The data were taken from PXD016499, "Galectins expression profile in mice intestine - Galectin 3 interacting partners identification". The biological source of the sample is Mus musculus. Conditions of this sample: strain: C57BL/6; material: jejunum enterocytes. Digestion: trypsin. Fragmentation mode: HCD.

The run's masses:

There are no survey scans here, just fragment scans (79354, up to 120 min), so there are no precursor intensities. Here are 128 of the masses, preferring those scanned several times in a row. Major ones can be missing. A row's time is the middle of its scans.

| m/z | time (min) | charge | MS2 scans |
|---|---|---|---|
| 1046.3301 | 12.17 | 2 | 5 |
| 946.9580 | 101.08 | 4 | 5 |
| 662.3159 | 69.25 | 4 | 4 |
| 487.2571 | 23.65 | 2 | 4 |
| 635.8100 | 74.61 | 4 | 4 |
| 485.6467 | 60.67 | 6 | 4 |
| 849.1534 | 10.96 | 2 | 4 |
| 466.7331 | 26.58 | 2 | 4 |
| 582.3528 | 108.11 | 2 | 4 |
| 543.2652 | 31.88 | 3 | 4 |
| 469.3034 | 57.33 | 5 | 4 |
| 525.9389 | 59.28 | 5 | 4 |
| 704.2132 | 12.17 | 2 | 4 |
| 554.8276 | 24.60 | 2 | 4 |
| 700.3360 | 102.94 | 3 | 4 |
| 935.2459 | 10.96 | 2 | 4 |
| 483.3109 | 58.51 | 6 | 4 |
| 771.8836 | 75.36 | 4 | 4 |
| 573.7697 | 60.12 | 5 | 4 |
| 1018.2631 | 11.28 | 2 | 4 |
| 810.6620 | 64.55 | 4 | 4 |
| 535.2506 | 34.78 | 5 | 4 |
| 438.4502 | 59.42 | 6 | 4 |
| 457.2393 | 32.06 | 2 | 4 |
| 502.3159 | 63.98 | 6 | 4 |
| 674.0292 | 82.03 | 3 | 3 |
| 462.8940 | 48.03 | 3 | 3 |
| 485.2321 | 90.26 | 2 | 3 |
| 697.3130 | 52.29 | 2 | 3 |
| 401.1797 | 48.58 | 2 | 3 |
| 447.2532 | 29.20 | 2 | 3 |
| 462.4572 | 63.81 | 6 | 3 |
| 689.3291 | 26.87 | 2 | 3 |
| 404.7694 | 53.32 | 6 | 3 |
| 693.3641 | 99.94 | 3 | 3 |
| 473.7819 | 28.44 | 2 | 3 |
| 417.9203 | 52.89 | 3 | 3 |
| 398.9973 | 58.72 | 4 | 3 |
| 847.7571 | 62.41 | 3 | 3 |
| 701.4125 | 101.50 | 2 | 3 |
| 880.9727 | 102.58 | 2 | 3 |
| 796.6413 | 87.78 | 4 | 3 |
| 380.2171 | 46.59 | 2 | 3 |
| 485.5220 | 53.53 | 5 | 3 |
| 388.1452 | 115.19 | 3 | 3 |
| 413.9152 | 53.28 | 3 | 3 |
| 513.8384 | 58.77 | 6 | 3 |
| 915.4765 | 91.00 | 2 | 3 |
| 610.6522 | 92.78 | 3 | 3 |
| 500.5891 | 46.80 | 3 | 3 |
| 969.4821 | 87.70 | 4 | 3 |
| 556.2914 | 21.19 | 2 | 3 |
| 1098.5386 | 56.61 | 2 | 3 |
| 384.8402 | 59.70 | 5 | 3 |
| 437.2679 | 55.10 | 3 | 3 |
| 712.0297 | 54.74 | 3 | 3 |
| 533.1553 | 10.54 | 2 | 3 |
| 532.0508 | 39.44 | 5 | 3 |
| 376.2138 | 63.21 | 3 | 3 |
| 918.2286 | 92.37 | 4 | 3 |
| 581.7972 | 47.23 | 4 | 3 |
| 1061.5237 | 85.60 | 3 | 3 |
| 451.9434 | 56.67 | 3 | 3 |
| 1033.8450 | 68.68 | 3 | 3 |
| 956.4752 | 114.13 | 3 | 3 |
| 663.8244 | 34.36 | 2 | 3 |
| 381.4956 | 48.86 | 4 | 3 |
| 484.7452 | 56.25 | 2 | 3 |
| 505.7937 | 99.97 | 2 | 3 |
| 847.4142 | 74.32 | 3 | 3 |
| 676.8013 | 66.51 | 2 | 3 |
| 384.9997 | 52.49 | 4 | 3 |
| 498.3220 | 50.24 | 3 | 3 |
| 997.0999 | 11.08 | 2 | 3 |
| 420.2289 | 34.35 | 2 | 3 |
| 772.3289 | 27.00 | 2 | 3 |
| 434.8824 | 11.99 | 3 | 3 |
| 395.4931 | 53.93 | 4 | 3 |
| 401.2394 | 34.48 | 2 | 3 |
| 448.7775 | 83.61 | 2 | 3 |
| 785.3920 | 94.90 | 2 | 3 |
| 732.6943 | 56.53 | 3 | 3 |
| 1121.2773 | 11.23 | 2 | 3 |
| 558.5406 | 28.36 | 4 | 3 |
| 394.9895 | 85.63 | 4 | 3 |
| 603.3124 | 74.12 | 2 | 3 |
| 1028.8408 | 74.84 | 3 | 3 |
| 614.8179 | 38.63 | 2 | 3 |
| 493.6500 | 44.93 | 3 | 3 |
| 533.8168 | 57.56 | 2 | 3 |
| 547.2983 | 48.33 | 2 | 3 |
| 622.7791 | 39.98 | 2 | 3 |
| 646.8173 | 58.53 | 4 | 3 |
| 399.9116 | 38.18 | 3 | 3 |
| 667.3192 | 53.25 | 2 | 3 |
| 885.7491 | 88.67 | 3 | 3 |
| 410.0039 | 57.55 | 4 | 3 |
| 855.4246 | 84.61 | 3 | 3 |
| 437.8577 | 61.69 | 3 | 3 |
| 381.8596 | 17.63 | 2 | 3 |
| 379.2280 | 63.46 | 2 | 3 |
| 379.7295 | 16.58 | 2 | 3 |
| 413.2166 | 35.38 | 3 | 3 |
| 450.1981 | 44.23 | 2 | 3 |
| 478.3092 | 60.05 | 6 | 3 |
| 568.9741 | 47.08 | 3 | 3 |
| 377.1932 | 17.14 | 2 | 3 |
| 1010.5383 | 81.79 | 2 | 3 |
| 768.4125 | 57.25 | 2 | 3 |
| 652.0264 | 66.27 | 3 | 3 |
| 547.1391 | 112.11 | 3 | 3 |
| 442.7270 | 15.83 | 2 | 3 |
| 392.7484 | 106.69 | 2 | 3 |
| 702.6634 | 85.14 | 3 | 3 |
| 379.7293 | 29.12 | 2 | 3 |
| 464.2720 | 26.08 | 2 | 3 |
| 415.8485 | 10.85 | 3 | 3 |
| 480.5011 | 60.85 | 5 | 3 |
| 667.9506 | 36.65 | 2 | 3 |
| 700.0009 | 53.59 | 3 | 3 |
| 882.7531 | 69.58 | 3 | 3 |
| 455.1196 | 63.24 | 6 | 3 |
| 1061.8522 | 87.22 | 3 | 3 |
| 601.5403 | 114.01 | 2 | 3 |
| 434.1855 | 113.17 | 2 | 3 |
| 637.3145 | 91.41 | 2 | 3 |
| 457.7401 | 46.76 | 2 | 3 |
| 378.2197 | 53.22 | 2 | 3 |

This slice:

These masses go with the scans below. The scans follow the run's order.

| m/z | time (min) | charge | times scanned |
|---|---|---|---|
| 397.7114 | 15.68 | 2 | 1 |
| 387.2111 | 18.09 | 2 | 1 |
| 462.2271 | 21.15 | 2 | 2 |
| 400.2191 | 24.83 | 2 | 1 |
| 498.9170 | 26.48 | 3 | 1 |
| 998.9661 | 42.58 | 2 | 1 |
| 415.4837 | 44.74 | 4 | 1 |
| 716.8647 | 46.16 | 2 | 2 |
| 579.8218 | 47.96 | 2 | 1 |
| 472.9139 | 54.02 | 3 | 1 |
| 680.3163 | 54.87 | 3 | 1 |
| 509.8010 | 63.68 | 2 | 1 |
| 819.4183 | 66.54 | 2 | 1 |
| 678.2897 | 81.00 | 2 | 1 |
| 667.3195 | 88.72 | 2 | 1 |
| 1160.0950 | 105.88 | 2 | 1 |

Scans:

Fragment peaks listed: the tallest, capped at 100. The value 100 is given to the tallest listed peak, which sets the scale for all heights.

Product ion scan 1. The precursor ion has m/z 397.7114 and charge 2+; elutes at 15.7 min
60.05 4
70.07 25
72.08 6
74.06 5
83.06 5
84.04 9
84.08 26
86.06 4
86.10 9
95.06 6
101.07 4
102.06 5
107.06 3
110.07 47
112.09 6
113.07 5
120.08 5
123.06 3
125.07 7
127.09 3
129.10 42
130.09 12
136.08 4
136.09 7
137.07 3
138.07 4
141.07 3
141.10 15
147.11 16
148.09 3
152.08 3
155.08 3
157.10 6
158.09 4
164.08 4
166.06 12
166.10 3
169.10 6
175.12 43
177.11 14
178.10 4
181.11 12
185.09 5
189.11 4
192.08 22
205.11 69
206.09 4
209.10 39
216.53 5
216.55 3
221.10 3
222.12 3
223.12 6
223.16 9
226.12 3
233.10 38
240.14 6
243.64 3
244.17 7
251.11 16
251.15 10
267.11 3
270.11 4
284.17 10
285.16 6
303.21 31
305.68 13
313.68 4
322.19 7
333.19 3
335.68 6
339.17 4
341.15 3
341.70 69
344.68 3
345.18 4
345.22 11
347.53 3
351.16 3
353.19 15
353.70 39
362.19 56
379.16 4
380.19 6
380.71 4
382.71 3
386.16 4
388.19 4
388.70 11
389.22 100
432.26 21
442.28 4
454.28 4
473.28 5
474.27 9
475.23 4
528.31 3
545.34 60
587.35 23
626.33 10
Best match: APGDAVHK
ID confidence: very strong
Could also be: nothing close
Fragment matches: y7²⁺ 362.19, immonium H 110.07, y1-H2O 129.10, immonium K-NH3 84.08, immonium P 70.07, y1 147.11, a2 141.10, y7-H2O²⁺ 353.19, y1-NH3 130.09, precursor-H2O²⁺ 388.70, y2 284.17, y6 626.33, y5²⁺ 285.16, b2 169.10, immonium V 72.08, y4 454.28, b3 226.12, b4 341.15

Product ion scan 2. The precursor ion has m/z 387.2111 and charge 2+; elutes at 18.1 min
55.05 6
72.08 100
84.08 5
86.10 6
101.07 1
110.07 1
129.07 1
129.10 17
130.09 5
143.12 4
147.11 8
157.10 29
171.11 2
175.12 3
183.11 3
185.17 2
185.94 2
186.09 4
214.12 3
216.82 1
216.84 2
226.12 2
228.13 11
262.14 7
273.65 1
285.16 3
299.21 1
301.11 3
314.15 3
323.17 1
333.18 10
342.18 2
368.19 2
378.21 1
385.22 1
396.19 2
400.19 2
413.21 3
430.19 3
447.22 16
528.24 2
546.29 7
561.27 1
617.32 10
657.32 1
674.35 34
Best match: VGAVNADK
ID confidence: very strong
Could also be: nothing close
Fragment matches: immonium V 72.08, y7 674.35, b2 157.10, a2 129.10, y4 447.22, b3 228.13, y6 617.32, y3 333.18, y1 147.11, y2 262.14, y5 546.29, immonium K-NH3 84.08, y1-NH3 130.09, int. NA 186.09, int. AV-CO 143.12, y4-NH3 430.19, int. AVN 285.16, int. NAD 301.11, int. VN 214.12, int. AV 171.11, int. GAVN 342.18, int. VNAD 400.19, int. GA 129.07, int. GA-CO 101.07, y5²⁺ 273.65, y7-NH3 657.32

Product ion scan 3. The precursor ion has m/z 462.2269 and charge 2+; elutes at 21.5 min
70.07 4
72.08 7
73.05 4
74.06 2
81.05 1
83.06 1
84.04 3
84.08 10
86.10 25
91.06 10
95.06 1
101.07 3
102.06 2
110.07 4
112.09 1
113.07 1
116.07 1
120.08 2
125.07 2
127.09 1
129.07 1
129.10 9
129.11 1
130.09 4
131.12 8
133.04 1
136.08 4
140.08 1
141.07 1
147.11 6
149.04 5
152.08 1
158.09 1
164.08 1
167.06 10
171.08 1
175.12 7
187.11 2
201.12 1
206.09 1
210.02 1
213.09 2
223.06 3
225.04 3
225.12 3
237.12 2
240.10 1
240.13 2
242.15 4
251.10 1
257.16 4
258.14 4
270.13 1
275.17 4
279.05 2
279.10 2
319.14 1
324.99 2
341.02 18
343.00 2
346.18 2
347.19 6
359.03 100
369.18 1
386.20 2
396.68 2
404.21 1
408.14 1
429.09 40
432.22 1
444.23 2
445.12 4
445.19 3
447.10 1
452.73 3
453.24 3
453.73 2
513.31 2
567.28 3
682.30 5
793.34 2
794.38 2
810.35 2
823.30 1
Best match: LQDYEQK
ID confidence: very strong
Could also be: nothing close
Fragment matches: immonium L/I 86.10, immonium K-NH3 84.08, y1-H2O 129.10, y1 147.11, y5 682.30, immonium Y 136.08, y2 275.17, y2-NH3 258.14, y2-H2O 257.16, y1-NH3 130.09, b2 242.15, immonium E-H2O 84.04, immonium Q 101.07, b2-NH3 225.12, y4 567.28, y6-H2O²⁺ 396.68, y3-H2O 386.20, y6-NH3 793.34, immonium E 102.06, y6 810.35, y3 404.21

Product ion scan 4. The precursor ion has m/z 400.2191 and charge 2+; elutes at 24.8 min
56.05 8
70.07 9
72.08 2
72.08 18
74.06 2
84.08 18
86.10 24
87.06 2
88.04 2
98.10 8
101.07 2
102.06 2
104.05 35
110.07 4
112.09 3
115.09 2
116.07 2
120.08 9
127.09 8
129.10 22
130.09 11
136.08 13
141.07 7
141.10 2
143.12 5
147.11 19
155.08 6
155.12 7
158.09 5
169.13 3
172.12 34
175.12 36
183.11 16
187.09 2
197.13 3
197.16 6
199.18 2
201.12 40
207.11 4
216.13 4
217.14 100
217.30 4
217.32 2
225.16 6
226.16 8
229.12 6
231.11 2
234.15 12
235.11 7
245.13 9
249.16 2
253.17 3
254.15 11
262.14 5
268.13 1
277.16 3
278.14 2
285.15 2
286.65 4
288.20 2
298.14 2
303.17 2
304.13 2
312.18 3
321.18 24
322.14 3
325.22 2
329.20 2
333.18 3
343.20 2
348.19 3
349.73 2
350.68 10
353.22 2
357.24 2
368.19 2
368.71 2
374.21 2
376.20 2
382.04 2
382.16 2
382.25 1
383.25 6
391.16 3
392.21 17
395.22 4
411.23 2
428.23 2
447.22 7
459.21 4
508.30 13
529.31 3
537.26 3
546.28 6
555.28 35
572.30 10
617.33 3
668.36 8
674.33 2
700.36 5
Best match: [Delta:H(2)C(2)]-VGAVNADK
ID confidence: very weak
Could also be: nothing close
Fragment matches: y1-H2O 129.10, y1 147.11, immonium V 72.08, immonium K-NH3 84.08, b2 183.11, b3 254.15, y1-NH3 130.09, a3 226.16, a1 98.10, a2 155.12, y4 447.22, y5 546.28, y2 262.14, y3 333.18, y6 617.33, immonium D 88.04, a4 325.22, immonium N 87.06, b4 353.22, y7 674.33

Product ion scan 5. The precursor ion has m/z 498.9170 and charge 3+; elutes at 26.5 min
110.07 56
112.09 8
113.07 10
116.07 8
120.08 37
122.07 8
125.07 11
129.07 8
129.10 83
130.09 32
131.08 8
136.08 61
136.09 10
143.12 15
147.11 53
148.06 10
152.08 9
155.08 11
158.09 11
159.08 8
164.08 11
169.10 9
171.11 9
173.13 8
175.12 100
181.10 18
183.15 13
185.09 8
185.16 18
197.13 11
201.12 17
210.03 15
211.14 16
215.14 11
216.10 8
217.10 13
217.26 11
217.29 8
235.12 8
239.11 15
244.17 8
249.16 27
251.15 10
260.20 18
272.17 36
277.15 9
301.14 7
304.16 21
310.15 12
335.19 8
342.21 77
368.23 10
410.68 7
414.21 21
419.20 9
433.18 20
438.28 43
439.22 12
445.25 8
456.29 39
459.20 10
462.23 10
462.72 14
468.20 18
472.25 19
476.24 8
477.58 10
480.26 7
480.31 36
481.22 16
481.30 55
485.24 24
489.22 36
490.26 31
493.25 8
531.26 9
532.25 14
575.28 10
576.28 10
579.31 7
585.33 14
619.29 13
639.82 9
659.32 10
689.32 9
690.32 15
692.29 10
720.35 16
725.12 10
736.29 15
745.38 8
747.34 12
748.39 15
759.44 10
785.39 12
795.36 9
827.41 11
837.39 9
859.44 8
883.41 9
Best match: REM[Oxidation]VSQYLHTSK
ID confidence: very strong
Could also be: nothing close
Fragment matches: y1-H2O 129.10, immonium Y 136.08, immonium H 110.07, y1 147.11, y1-NH3 130.09, b3 433.18, y4 472.25, y6 748.39, y5 585.33, b4 532.25, b3²⁺ 217.10, b5 619.29, b5²⁺ 310.15, b6 747.34, precursor-CH4SO³⁺ 477.58, immonium R-NH3 112.09, y7-NH3 859.44, precursor-NH3³⁺ 493.25, y3 335.19, b5-H2O²⁺ 301.14

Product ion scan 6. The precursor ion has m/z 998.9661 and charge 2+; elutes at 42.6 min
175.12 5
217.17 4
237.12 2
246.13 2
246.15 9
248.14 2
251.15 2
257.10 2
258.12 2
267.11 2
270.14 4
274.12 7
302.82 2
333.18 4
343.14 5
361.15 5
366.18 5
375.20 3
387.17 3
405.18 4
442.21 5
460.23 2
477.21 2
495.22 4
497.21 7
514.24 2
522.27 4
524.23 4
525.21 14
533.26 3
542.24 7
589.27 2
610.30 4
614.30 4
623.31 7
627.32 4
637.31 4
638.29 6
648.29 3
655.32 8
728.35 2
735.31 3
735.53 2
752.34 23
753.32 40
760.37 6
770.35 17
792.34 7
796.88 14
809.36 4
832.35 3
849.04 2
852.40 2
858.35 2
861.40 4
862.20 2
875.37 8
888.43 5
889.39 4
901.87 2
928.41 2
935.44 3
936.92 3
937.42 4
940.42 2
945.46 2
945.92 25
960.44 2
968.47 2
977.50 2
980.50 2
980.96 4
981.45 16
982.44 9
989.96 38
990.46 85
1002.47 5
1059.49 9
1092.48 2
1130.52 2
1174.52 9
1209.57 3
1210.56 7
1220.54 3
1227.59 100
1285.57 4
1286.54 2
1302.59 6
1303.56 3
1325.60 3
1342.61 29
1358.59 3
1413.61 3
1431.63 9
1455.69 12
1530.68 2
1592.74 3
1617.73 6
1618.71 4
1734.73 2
Best match: QFEHLDPQNQHTFEAR
ID confidence: very strong
Could also be: nothing close
Fragment matches: y10 1227.59, precursor-NH3²⁺ 990.46, b6-NH3 753.32, precursor-H2O²⁺ 989.96, y11 1342.61, b6-H2O 752.34, b6 770.35, b4-NH3 525.21, y13²⁺ 796.88, y12 1455.69, y2 246.15, b5 655.32, b4 542.24, y10-NH3 1210.56, y5 623.31, b5-NH3 638.29, y6 760.37, y8 1002.47, y1 175.12, int. HLD 366.18, y7 888.43, b4-H2O 524.23, y14²⁺ 861.40, a5 627.32, y10²⁺ 614.30, b3 405.18, y4 522.27, int. EHLD 495.22, b5-H2O 637.31, y13 1592.74, y10-H2O 1209.57, b3-H2O 387.17, y11-NH3 1325.60, y3 375.20, b10-NH3 1220.54, int. HL 251.15, y12²⁺ 728.35, a2 248.14, y9 1130.52, int. EH 267.11, b2-H2O 258.12, a4 514.24, y14-H2O²⁺ 852.40, b9-NH3 1092.48

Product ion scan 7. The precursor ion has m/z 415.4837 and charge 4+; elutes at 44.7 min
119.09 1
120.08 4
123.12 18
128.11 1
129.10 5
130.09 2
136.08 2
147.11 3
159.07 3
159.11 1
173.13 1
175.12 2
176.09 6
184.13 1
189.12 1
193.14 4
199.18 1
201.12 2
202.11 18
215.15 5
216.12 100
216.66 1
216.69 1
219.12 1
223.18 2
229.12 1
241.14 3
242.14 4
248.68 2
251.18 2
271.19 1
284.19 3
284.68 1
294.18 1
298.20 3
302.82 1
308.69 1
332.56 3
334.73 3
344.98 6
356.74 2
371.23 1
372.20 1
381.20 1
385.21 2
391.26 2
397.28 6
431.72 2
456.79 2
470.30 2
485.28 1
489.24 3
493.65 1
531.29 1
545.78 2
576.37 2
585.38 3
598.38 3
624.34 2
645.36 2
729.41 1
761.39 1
Best match: LKEVVLDTHTTQFK
ID confidence: strong
Could also be: nothing close
Fragment matches: y1-H2O 129.10, immonium F 120.08, y1 147.11, y8²⁺ 489.24, b4 470.30, y9²⁺ 545.78, y1-NH3 130.09, y5 624.34, y7²⁺ 431.72, y6²⁺ 381.20, y2 294.18, y6-H2O²⁺ 372.20, b3 371.23, y6 761.39

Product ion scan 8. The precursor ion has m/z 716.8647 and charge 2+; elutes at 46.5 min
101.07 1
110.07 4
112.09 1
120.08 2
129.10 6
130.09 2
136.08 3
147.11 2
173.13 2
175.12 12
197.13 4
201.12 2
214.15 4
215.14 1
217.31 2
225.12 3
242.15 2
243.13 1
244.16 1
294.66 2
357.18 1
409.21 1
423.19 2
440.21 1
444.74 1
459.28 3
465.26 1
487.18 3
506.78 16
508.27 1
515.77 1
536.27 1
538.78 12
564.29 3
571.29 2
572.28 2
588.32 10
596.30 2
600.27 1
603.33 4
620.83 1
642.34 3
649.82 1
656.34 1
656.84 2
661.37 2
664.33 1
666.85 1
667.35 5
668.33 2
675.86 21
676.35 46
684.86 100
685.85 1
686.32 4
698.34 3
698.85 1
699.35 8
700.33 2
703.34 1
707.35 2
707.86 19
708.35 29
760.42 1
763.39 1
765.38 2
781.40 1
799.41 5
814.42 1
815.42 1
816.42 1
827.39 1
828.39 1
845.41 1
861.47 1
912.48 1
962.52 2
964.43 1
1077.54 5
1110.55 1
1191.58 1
Best match: QLDM[Oxidation]ILDEQRR
ID confidence: very strong
Could also be: nothing close
Fragment matches: precursor-CH4SO²⁺ 684.86, precursor-NH3²⁺ 708.35, precursor-H2O²⁺ 707.86, y8-CH4SO²⁺ 506.78, y8²⁺ 538.78, y1 175.12, y4 588.32, y6-NH3 799.41, a2 214.15, y5-NH3 686.32, b4-NH3 487.18, b2-NH3 225.12, y3 459.28, y9-CH4SO²⁺ 564.29, y4-NH3 571.29, y9²⁺ 596.30, b2 242.15, y5 703.34, b7 845.41, b3 357.18, a1 101.07, b4-CH4SO 440.21, y9 1191.58, b5-NH3 600.27, b7-H2O 827.39, immonium R-NH3 112.09, y7²⁺ 465.26

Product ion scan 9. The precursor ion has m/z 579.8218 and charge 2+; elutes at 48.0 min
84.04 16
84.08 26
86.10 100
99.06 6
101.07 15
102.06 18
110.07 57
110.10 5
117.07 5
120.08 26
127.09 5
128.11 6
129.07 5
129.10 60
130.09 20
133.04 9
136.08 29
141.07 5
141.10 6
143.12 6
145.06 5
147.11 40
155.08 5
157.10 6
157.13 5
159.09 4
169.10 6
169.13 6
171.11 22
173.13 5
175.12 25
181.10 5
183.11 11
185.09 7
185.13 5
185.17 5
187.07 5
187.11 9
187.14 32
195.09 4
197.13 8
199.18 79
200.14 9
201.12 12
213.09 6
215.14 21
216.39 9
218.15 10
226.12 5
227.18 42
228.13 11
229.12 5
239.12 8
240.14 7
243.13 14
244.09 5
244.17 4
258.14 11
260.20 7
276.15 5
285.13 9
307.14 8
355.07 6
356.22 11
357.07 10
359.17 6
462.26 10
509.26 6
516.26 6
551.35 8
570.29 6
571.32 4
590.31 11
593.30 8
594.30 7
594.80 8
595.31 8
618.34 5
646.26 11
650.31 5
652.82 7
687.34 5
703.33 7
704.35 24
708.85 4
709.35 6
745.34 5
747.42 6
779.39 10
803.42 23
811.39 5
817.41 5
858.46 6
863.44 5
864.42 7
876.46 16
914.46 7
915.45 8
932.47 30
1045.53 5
Best match: LLEVNGASVEK
ID confidence: very strong
Could also be: nothing close
Fragment matches: immonium L/I 86.10, a2 199.18, y1-H2O 129.10, b2 227.18, y1 147.11, y9 932.47, immonium K-NH3 84.08, y7 704.35, y8 803.42, y1-NH3 130.09, immonium E 102.06, immonium E-H2O 84.04, b3 356.22, y2-H2O 258.14, y6 590.31, y4 462.26, y9-NH3 915.45, y9-H2O 914.46, y7-NH3 687.34, y2 276.15

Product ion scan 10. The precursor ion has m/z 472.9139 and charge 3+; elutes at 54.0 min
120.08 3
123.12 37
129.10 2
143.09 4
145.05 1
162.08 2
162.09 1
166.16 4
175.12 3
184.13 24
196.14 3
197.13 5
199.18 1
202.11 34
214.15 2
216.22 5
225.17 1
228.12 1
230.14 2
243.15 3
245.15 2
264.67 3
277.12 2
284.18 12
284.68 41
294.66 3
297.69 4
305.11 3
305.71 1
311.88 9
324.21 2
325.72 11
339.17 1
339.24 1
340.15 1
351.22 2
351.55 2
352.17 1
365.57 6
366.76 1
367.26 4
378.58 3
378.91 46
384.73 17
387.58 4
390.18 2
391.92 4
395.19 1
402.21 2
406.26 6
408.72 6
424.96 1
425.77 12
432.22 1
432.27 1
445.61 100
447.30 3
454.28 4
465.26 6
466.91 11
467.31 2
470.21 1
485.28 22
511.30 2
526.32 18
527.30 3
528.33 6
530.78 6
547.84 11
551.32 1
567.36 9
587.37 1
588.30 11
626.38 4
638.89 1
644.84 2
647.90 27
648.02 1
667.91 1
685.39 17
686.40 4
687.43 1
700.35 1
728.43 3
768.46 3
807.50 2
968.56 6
Compared with scan 8, the neutral mass is about 15.99 Da lighter. The peaks in common include that scan's y1 and y7²⁺. Moved by the same mass, divided by the ion's charge: that scan's y8²⁺ to 530.78, y9²⁺ to 588.30.
Best match: QLDMILDEQRR
ID confidence: strong
Could also be: nothing close
Fragment matches: precursor-H2O³⁺ 466.91, y9²⁺ 588.30, y7²⁺ 465.26, y6²⁺ 408.72, y8²⁺ 530.78, y4²⁺ 294.66, y1 175.12, a2 214.15, y10²⁺ 644.84, y3²⁺ 230.14, b3-NH3 340.15, y5²⁺ 352.17, b3-H2O 339.17, b4-H2O 470.21

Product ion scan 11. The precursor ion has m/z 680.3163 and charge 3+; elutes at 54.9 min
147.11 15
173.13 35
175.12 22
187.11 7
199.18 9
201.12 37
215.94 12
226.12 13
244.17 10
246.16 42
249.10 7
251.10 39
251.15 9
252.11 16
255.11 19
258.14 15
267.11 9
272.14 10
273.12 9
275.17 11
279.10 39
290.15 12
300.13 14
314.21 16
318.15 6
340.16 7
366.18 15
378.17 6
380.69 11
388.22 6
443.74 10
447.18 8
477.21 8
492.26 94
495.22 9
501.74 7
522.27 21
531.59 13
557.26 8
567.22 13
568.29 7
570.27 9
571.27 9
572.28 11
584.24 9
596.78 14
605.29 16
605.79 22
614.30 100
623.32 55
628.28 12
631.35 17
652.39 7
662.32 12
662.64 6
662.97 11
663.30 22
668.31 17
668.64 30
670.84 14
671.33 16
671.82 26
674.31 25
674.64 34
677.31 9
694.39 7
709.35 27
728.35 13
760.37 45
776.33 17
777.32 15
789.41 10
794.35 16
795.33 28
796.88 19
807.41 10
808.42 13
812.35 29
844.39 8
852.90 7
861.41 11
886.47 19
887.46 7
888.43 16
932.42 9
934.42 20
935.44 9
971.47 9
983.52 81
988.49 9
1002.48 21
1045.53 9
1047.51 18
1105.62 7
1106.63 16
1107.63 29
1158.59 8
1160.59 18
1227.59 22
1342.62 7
Compared with scan 6, this peptide measures about 42.01 Da heavier. The peaks in common include scan 6's y7, y8, y10, y10²⁺, y11, y12²⁺, y13²⁺ and y14²⁺. Moved by the same mass: that scan's b3 to 447.18, b4 to 584.24, b6 to 812.35.
Best match: [Acetyl]-QFEHLDPQNQHTFEAR
ID confidence: moderate
Could also be: nothing close
Fragment matches: y10²⁺ 614.30, y5 623.32, y6 760.37, y2 246.16, precursor-NH3³⁺ 674.64, b6 812.35, b6-NH3 795.33, y11²⁺ 671.82, precursor-H2O³⁺ 674.31, y11-NH3²⁺ 663.30, y10 1227.59, y1 175.12, y10-NH3²⁺ 605.79, y8 1002.48, y4 522.27, y13²⁺ 796.88, y10-H2O²⁺ 605.29, y7 888.43, b6-H2O 794.35, int. HLD 366.18, b2-H2O 300.13, b4-NH3 567.22, y13³⁺ 531.59, y12²⁺ 728.35, a2 290.15, y14²⁺ 861.41, y6²⁺ 380.69, b4 584.24, int. EHLD 495.22, b3 447.18, y9-NH3²⁺ 557.26, y11 1342.62, y14-NH3²⁺ 852.90, y8²⁺ 501.74, b5-H2O²⁺ 340.16, b2 318.15, int. TFE 378.17

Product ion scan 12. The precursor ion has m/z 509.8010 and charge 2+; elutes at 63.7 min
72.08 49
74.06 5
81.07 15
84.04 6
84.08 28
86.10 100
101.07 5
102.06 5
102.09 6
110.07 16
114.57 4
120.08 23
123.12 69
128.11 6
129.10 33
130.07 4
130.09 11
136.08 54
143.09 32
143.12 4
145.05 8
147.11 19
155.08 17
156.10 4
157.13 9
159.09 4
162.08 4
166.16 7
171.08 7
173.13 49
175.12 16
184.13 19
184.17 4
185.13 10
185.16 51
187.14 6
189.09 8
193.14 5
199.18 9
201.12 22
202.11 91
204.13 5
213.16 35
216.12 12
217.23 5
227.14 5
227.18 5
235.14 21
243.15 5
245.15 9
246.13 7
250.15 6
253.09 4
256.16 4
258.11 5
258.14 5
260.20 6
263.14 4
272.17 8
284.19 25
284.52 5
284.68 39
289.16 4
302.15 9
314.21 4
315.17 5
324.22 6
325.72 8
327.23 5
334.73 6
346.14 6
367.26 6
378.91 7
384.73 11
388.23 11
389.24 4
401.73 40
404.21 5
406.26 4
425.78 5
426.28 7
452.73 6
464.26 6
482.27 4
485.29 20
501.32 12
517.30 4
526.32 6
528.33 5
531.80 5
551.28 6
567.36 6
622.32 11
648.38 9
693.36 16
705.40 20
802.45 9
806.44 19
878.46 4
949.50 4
Best match: VLLAAFQEK
ID confidence: very strong
Could also be: nothing close
Fragment matches: immonium L/I 86.10, a2 185.16, immonium V 72.08, b2 213.16, y1-H2O 129.10, immonium K-NH3 84.08, immonium F 120.08, y1 147.11, y7 806.44, y6 693.36, y1-NH3 130.09, y5 622.32, immonium E-H2O 84.04, y4 551.28, immonium E 102.06, immonium Q 101.07, y2-H2O 258.14, y3 404.21
Probable second peptide in the scan: DTPGFIVNR, 2+, precursor 509.77. Ions: y1 175.12, y2 289.16, y3 388.23, y4 501.32, y5 648.38, y6 705.40, y7 802.45

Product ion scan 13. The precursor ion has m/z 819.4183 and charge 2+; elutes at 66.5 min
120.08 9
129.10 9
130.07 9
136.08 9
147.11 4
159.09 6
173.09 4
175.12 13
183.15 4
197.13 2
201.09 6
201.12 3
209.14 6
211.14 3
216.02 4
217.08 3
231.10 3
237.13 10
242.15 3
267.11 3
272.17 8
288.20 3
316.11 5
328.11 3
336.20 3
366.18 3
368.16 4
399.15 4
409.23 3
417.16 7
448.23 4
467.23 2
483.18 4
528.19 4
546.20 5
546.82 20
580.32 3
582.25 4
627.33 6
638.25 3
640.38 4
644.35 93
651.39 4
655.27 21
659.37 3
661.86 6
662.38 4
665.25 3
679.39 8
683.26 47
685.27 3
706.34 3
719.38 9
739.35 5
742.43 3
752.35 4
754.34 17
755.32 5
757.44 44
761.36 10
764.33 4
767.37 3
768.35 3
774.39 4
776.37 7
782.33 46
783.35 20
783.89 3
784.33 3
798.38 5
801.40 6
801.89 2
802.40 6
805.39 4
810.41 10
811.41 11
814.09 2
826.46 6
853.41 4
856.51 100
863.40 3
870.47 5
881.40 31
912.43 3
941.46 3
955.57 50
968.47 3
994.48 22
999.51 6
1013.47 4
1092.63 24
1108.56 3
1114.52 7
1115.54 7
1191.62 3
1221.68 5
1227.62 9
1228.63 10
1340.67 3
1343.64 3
Best match: AEDTEHVVIPVC[Carbamidomethyl]LR
ID confidence: very strong
Could also be: nothing close
Fragment matches: y7 856.51, y5 644.35, y8 955.57, b6 683.26, b7 782.33, y6 757.44, b8 881.40, y9 1092.63, b9 994.48, a6 655.27, y9²⁺ 546.82, a7 754.34, y1 175.12, int. HV 237.13, precursor-H2O²⁺ 810.41, y12²⁺ 719.38, b4 417.16, int. HV-CO 209.14, y5-NH3 627.33, b2 201.09, y11²⁺ 661.86, y10 1221.68, b5 546.20, b3 316.11, b5-H2O 528.19, b4-H2O 399.15, a8 853.41, y3 448.23, int. IP-CO 183.15, a2 173.09, int. TEH 368.16, int. HVV 336.20, int. EH 267.11, b6-H2O 665.25, y13²⁺ 783.89, int. DT 217.08, y2 288.20, int. EHV 366.18, int. TE 231.10, int. IP 211.14, int. PV 197.13, int. TEHV 467.23

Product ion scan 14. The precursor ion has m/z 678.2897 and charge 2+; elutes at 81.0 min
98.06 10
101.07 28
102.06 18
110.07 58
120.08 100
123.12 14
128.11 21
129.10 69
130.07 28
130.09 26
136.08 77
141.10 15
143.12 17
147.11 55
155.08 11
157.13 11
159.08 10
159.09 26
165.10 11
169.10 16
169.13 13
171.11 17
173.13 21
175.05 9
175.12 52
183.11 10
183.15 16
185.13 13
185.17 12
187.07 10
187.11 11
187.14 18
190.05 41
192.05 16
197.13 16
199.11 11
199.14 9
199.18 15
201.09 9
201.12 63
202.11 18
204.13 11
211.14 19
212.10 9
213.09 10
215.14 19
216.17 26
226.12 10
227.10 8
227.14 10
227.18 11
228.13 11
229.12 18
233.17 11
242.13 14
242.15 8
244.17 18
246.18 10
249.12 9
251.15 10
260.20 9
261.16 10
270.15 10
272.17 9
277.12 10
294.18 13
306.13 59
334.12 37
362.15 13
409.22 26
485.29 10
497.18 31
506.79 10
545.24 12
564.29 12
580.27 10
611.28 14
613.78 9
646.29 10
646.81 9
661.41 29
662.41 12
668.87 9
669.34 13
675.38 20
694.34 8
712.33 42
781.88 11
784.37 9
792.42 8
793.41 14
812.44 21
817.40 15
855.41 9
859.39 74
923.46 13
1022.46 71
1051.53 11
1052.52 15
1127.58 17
Best match: M[Oxidation]WYFTSDFSR
ID confidence: very strong
Could also be: nothing close
Fragment matches: immonium F 120.08, immonium Y 136.08, y7 859.39, y8 1022.46, a2 306.13, y1 175.12, y6 712.33, b2 334.12, b3 497.18, immonium W 159.09, y3 409.22, y5 611.28, precursor-CH4SO²⁺ 646.29

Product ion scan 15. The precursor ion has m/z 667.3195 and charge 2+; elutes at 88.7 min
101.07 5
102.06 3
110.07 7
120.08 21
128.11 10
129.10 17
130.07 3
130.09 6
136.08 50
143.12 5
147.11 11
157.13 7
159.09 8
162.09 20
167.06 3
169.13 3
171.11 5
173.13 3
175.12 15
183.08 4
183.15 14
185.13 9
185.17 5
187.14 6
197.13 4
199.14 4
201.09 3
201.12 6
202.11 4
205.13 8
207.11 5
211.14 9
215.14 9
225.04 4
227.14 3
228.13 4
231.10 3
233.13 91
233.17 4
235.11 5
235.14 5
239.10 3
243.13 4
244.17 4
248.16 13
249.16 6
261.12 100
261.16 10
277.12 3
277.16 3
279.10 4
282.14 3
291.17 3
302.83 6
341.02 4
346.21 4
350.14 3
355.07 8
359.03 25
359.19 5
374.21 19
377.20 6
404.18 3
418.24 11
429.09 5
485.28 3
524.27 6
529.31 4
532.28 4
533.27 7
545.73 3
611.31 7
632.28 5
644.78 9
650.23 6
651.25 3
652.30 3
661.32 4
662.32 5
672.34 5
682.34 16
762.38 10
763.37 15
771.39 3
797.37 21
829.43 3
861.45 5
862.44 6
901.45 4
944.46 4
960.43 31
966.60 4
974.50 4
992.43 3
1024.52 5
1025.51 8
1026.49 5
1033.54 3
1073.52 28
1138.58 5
Best match: [Delta:H(2)C(2)]-YALYDASFETK
ID confidence: strong
Could also be: nothing close
Fragment matches: b2 261.12, a2 233.13, immonium Y 136.08, y8 960.43, y9 1073.52, immonium F 120.08, y7 797.37, a1 162.09, b3 374.21, y1-H2O 129.10, y6 682.34, y2 248.16, y1 147.11, int. AL 185.13, y5 611.31, int. AL-CO 157.13, y4 524.27, int. LY-CO 249.16, y3 377.20, y1-NH3 130.09, y3-H2O 359.19, int. SF 235.11, int. SF-CO 207.11, int. YD 279.10, a3 346.21, immonium E 102.06, int. LY 277.16, b5 652.30, int. ET 231.10, int. FE 277.12, int. YDA 350.14

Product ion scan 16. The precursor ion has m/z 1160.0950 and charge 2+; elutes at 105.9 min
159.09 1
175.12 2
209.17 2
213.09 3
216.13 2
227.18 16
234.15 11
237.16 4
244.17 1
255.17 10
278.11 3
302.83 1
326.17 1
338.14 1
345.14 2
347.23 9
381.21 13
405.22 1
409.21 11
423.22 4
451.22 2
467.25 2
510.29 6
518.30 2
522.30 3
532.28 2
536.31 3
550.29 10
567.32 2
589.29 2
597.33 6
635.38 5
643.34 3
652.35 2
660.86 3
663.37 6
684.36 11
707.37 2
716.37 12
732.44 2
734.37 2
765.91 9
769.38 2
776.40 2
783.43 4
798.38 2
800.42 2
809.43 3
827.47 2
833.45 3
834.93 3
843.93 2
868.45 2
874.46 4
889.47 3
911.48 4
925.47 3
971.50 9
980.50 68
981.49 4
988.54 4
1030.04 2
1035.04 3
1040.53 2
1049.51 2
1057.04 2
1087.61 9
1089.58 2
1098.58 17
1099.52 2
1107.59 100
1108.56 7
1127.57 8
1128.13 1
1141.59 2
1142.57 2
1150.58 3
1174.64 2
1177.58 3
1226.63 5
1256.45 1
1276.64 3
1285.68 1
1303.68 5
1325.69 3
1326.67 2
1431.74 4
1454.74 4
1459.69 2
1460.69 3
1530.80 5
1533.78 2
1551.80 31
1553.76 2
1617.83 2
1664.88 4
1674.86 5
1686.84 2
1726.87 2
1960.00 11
Best match: LVPDMIPEVVWEQVSSYLSK
ID confidence: weak
Could also be: nothing close
Fragment matches: y2 234.15, y6 684.36, y3 347.23, y4 510.29, y5 597.33, y7 783.43, y8 911.48, y11 1325.69, y9 1040.53, y2-H2O 216.13, b14-H2O 1617.83, immonium W 159.09

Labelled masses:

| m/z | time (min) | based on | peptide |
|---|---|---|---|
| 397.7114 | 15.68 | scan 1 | APGDAVHK |
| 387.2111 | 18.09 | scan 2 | VGAVNADK |
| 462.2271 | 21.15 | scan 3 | LQDYEQK |
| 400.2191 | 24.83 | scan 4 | [Delta:H(2)C(2)]-VGAVNADK (only a guess) |
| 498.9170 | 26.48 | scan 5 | REM[Oxidation]VSQYLHTSK |
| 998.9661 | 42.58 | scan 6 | QFEHLDPQNQHTFEAR |
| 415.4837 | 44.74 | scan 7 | LKEVVLDTHTTQFK |
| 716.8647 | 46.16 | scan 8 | QLDM[Oxidation]ILDEQRR |
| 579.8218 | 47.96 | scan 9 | LLEVNGASVEK |
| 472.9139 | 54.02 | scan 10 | QLDMILDEQRR |
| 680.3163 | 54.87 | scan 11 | [Acetyl]-QFEHLDPQNQHTFEAR (uncertain) |
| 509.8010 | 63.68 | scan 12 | VLLAAFQEK |
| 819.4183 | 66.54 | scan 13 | AEDTEHVVIPVC[Carbamidomethyl]LR |
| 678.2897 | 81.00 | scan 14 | M[Oxidation]WYFTSDFSR |
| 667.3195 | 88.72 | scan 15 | [Delta:H(2)C(2)]-YALYDASFETK |
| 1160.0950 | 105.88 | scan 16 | LVPDMIPEVVWEQVSSYLSK (only a guess) |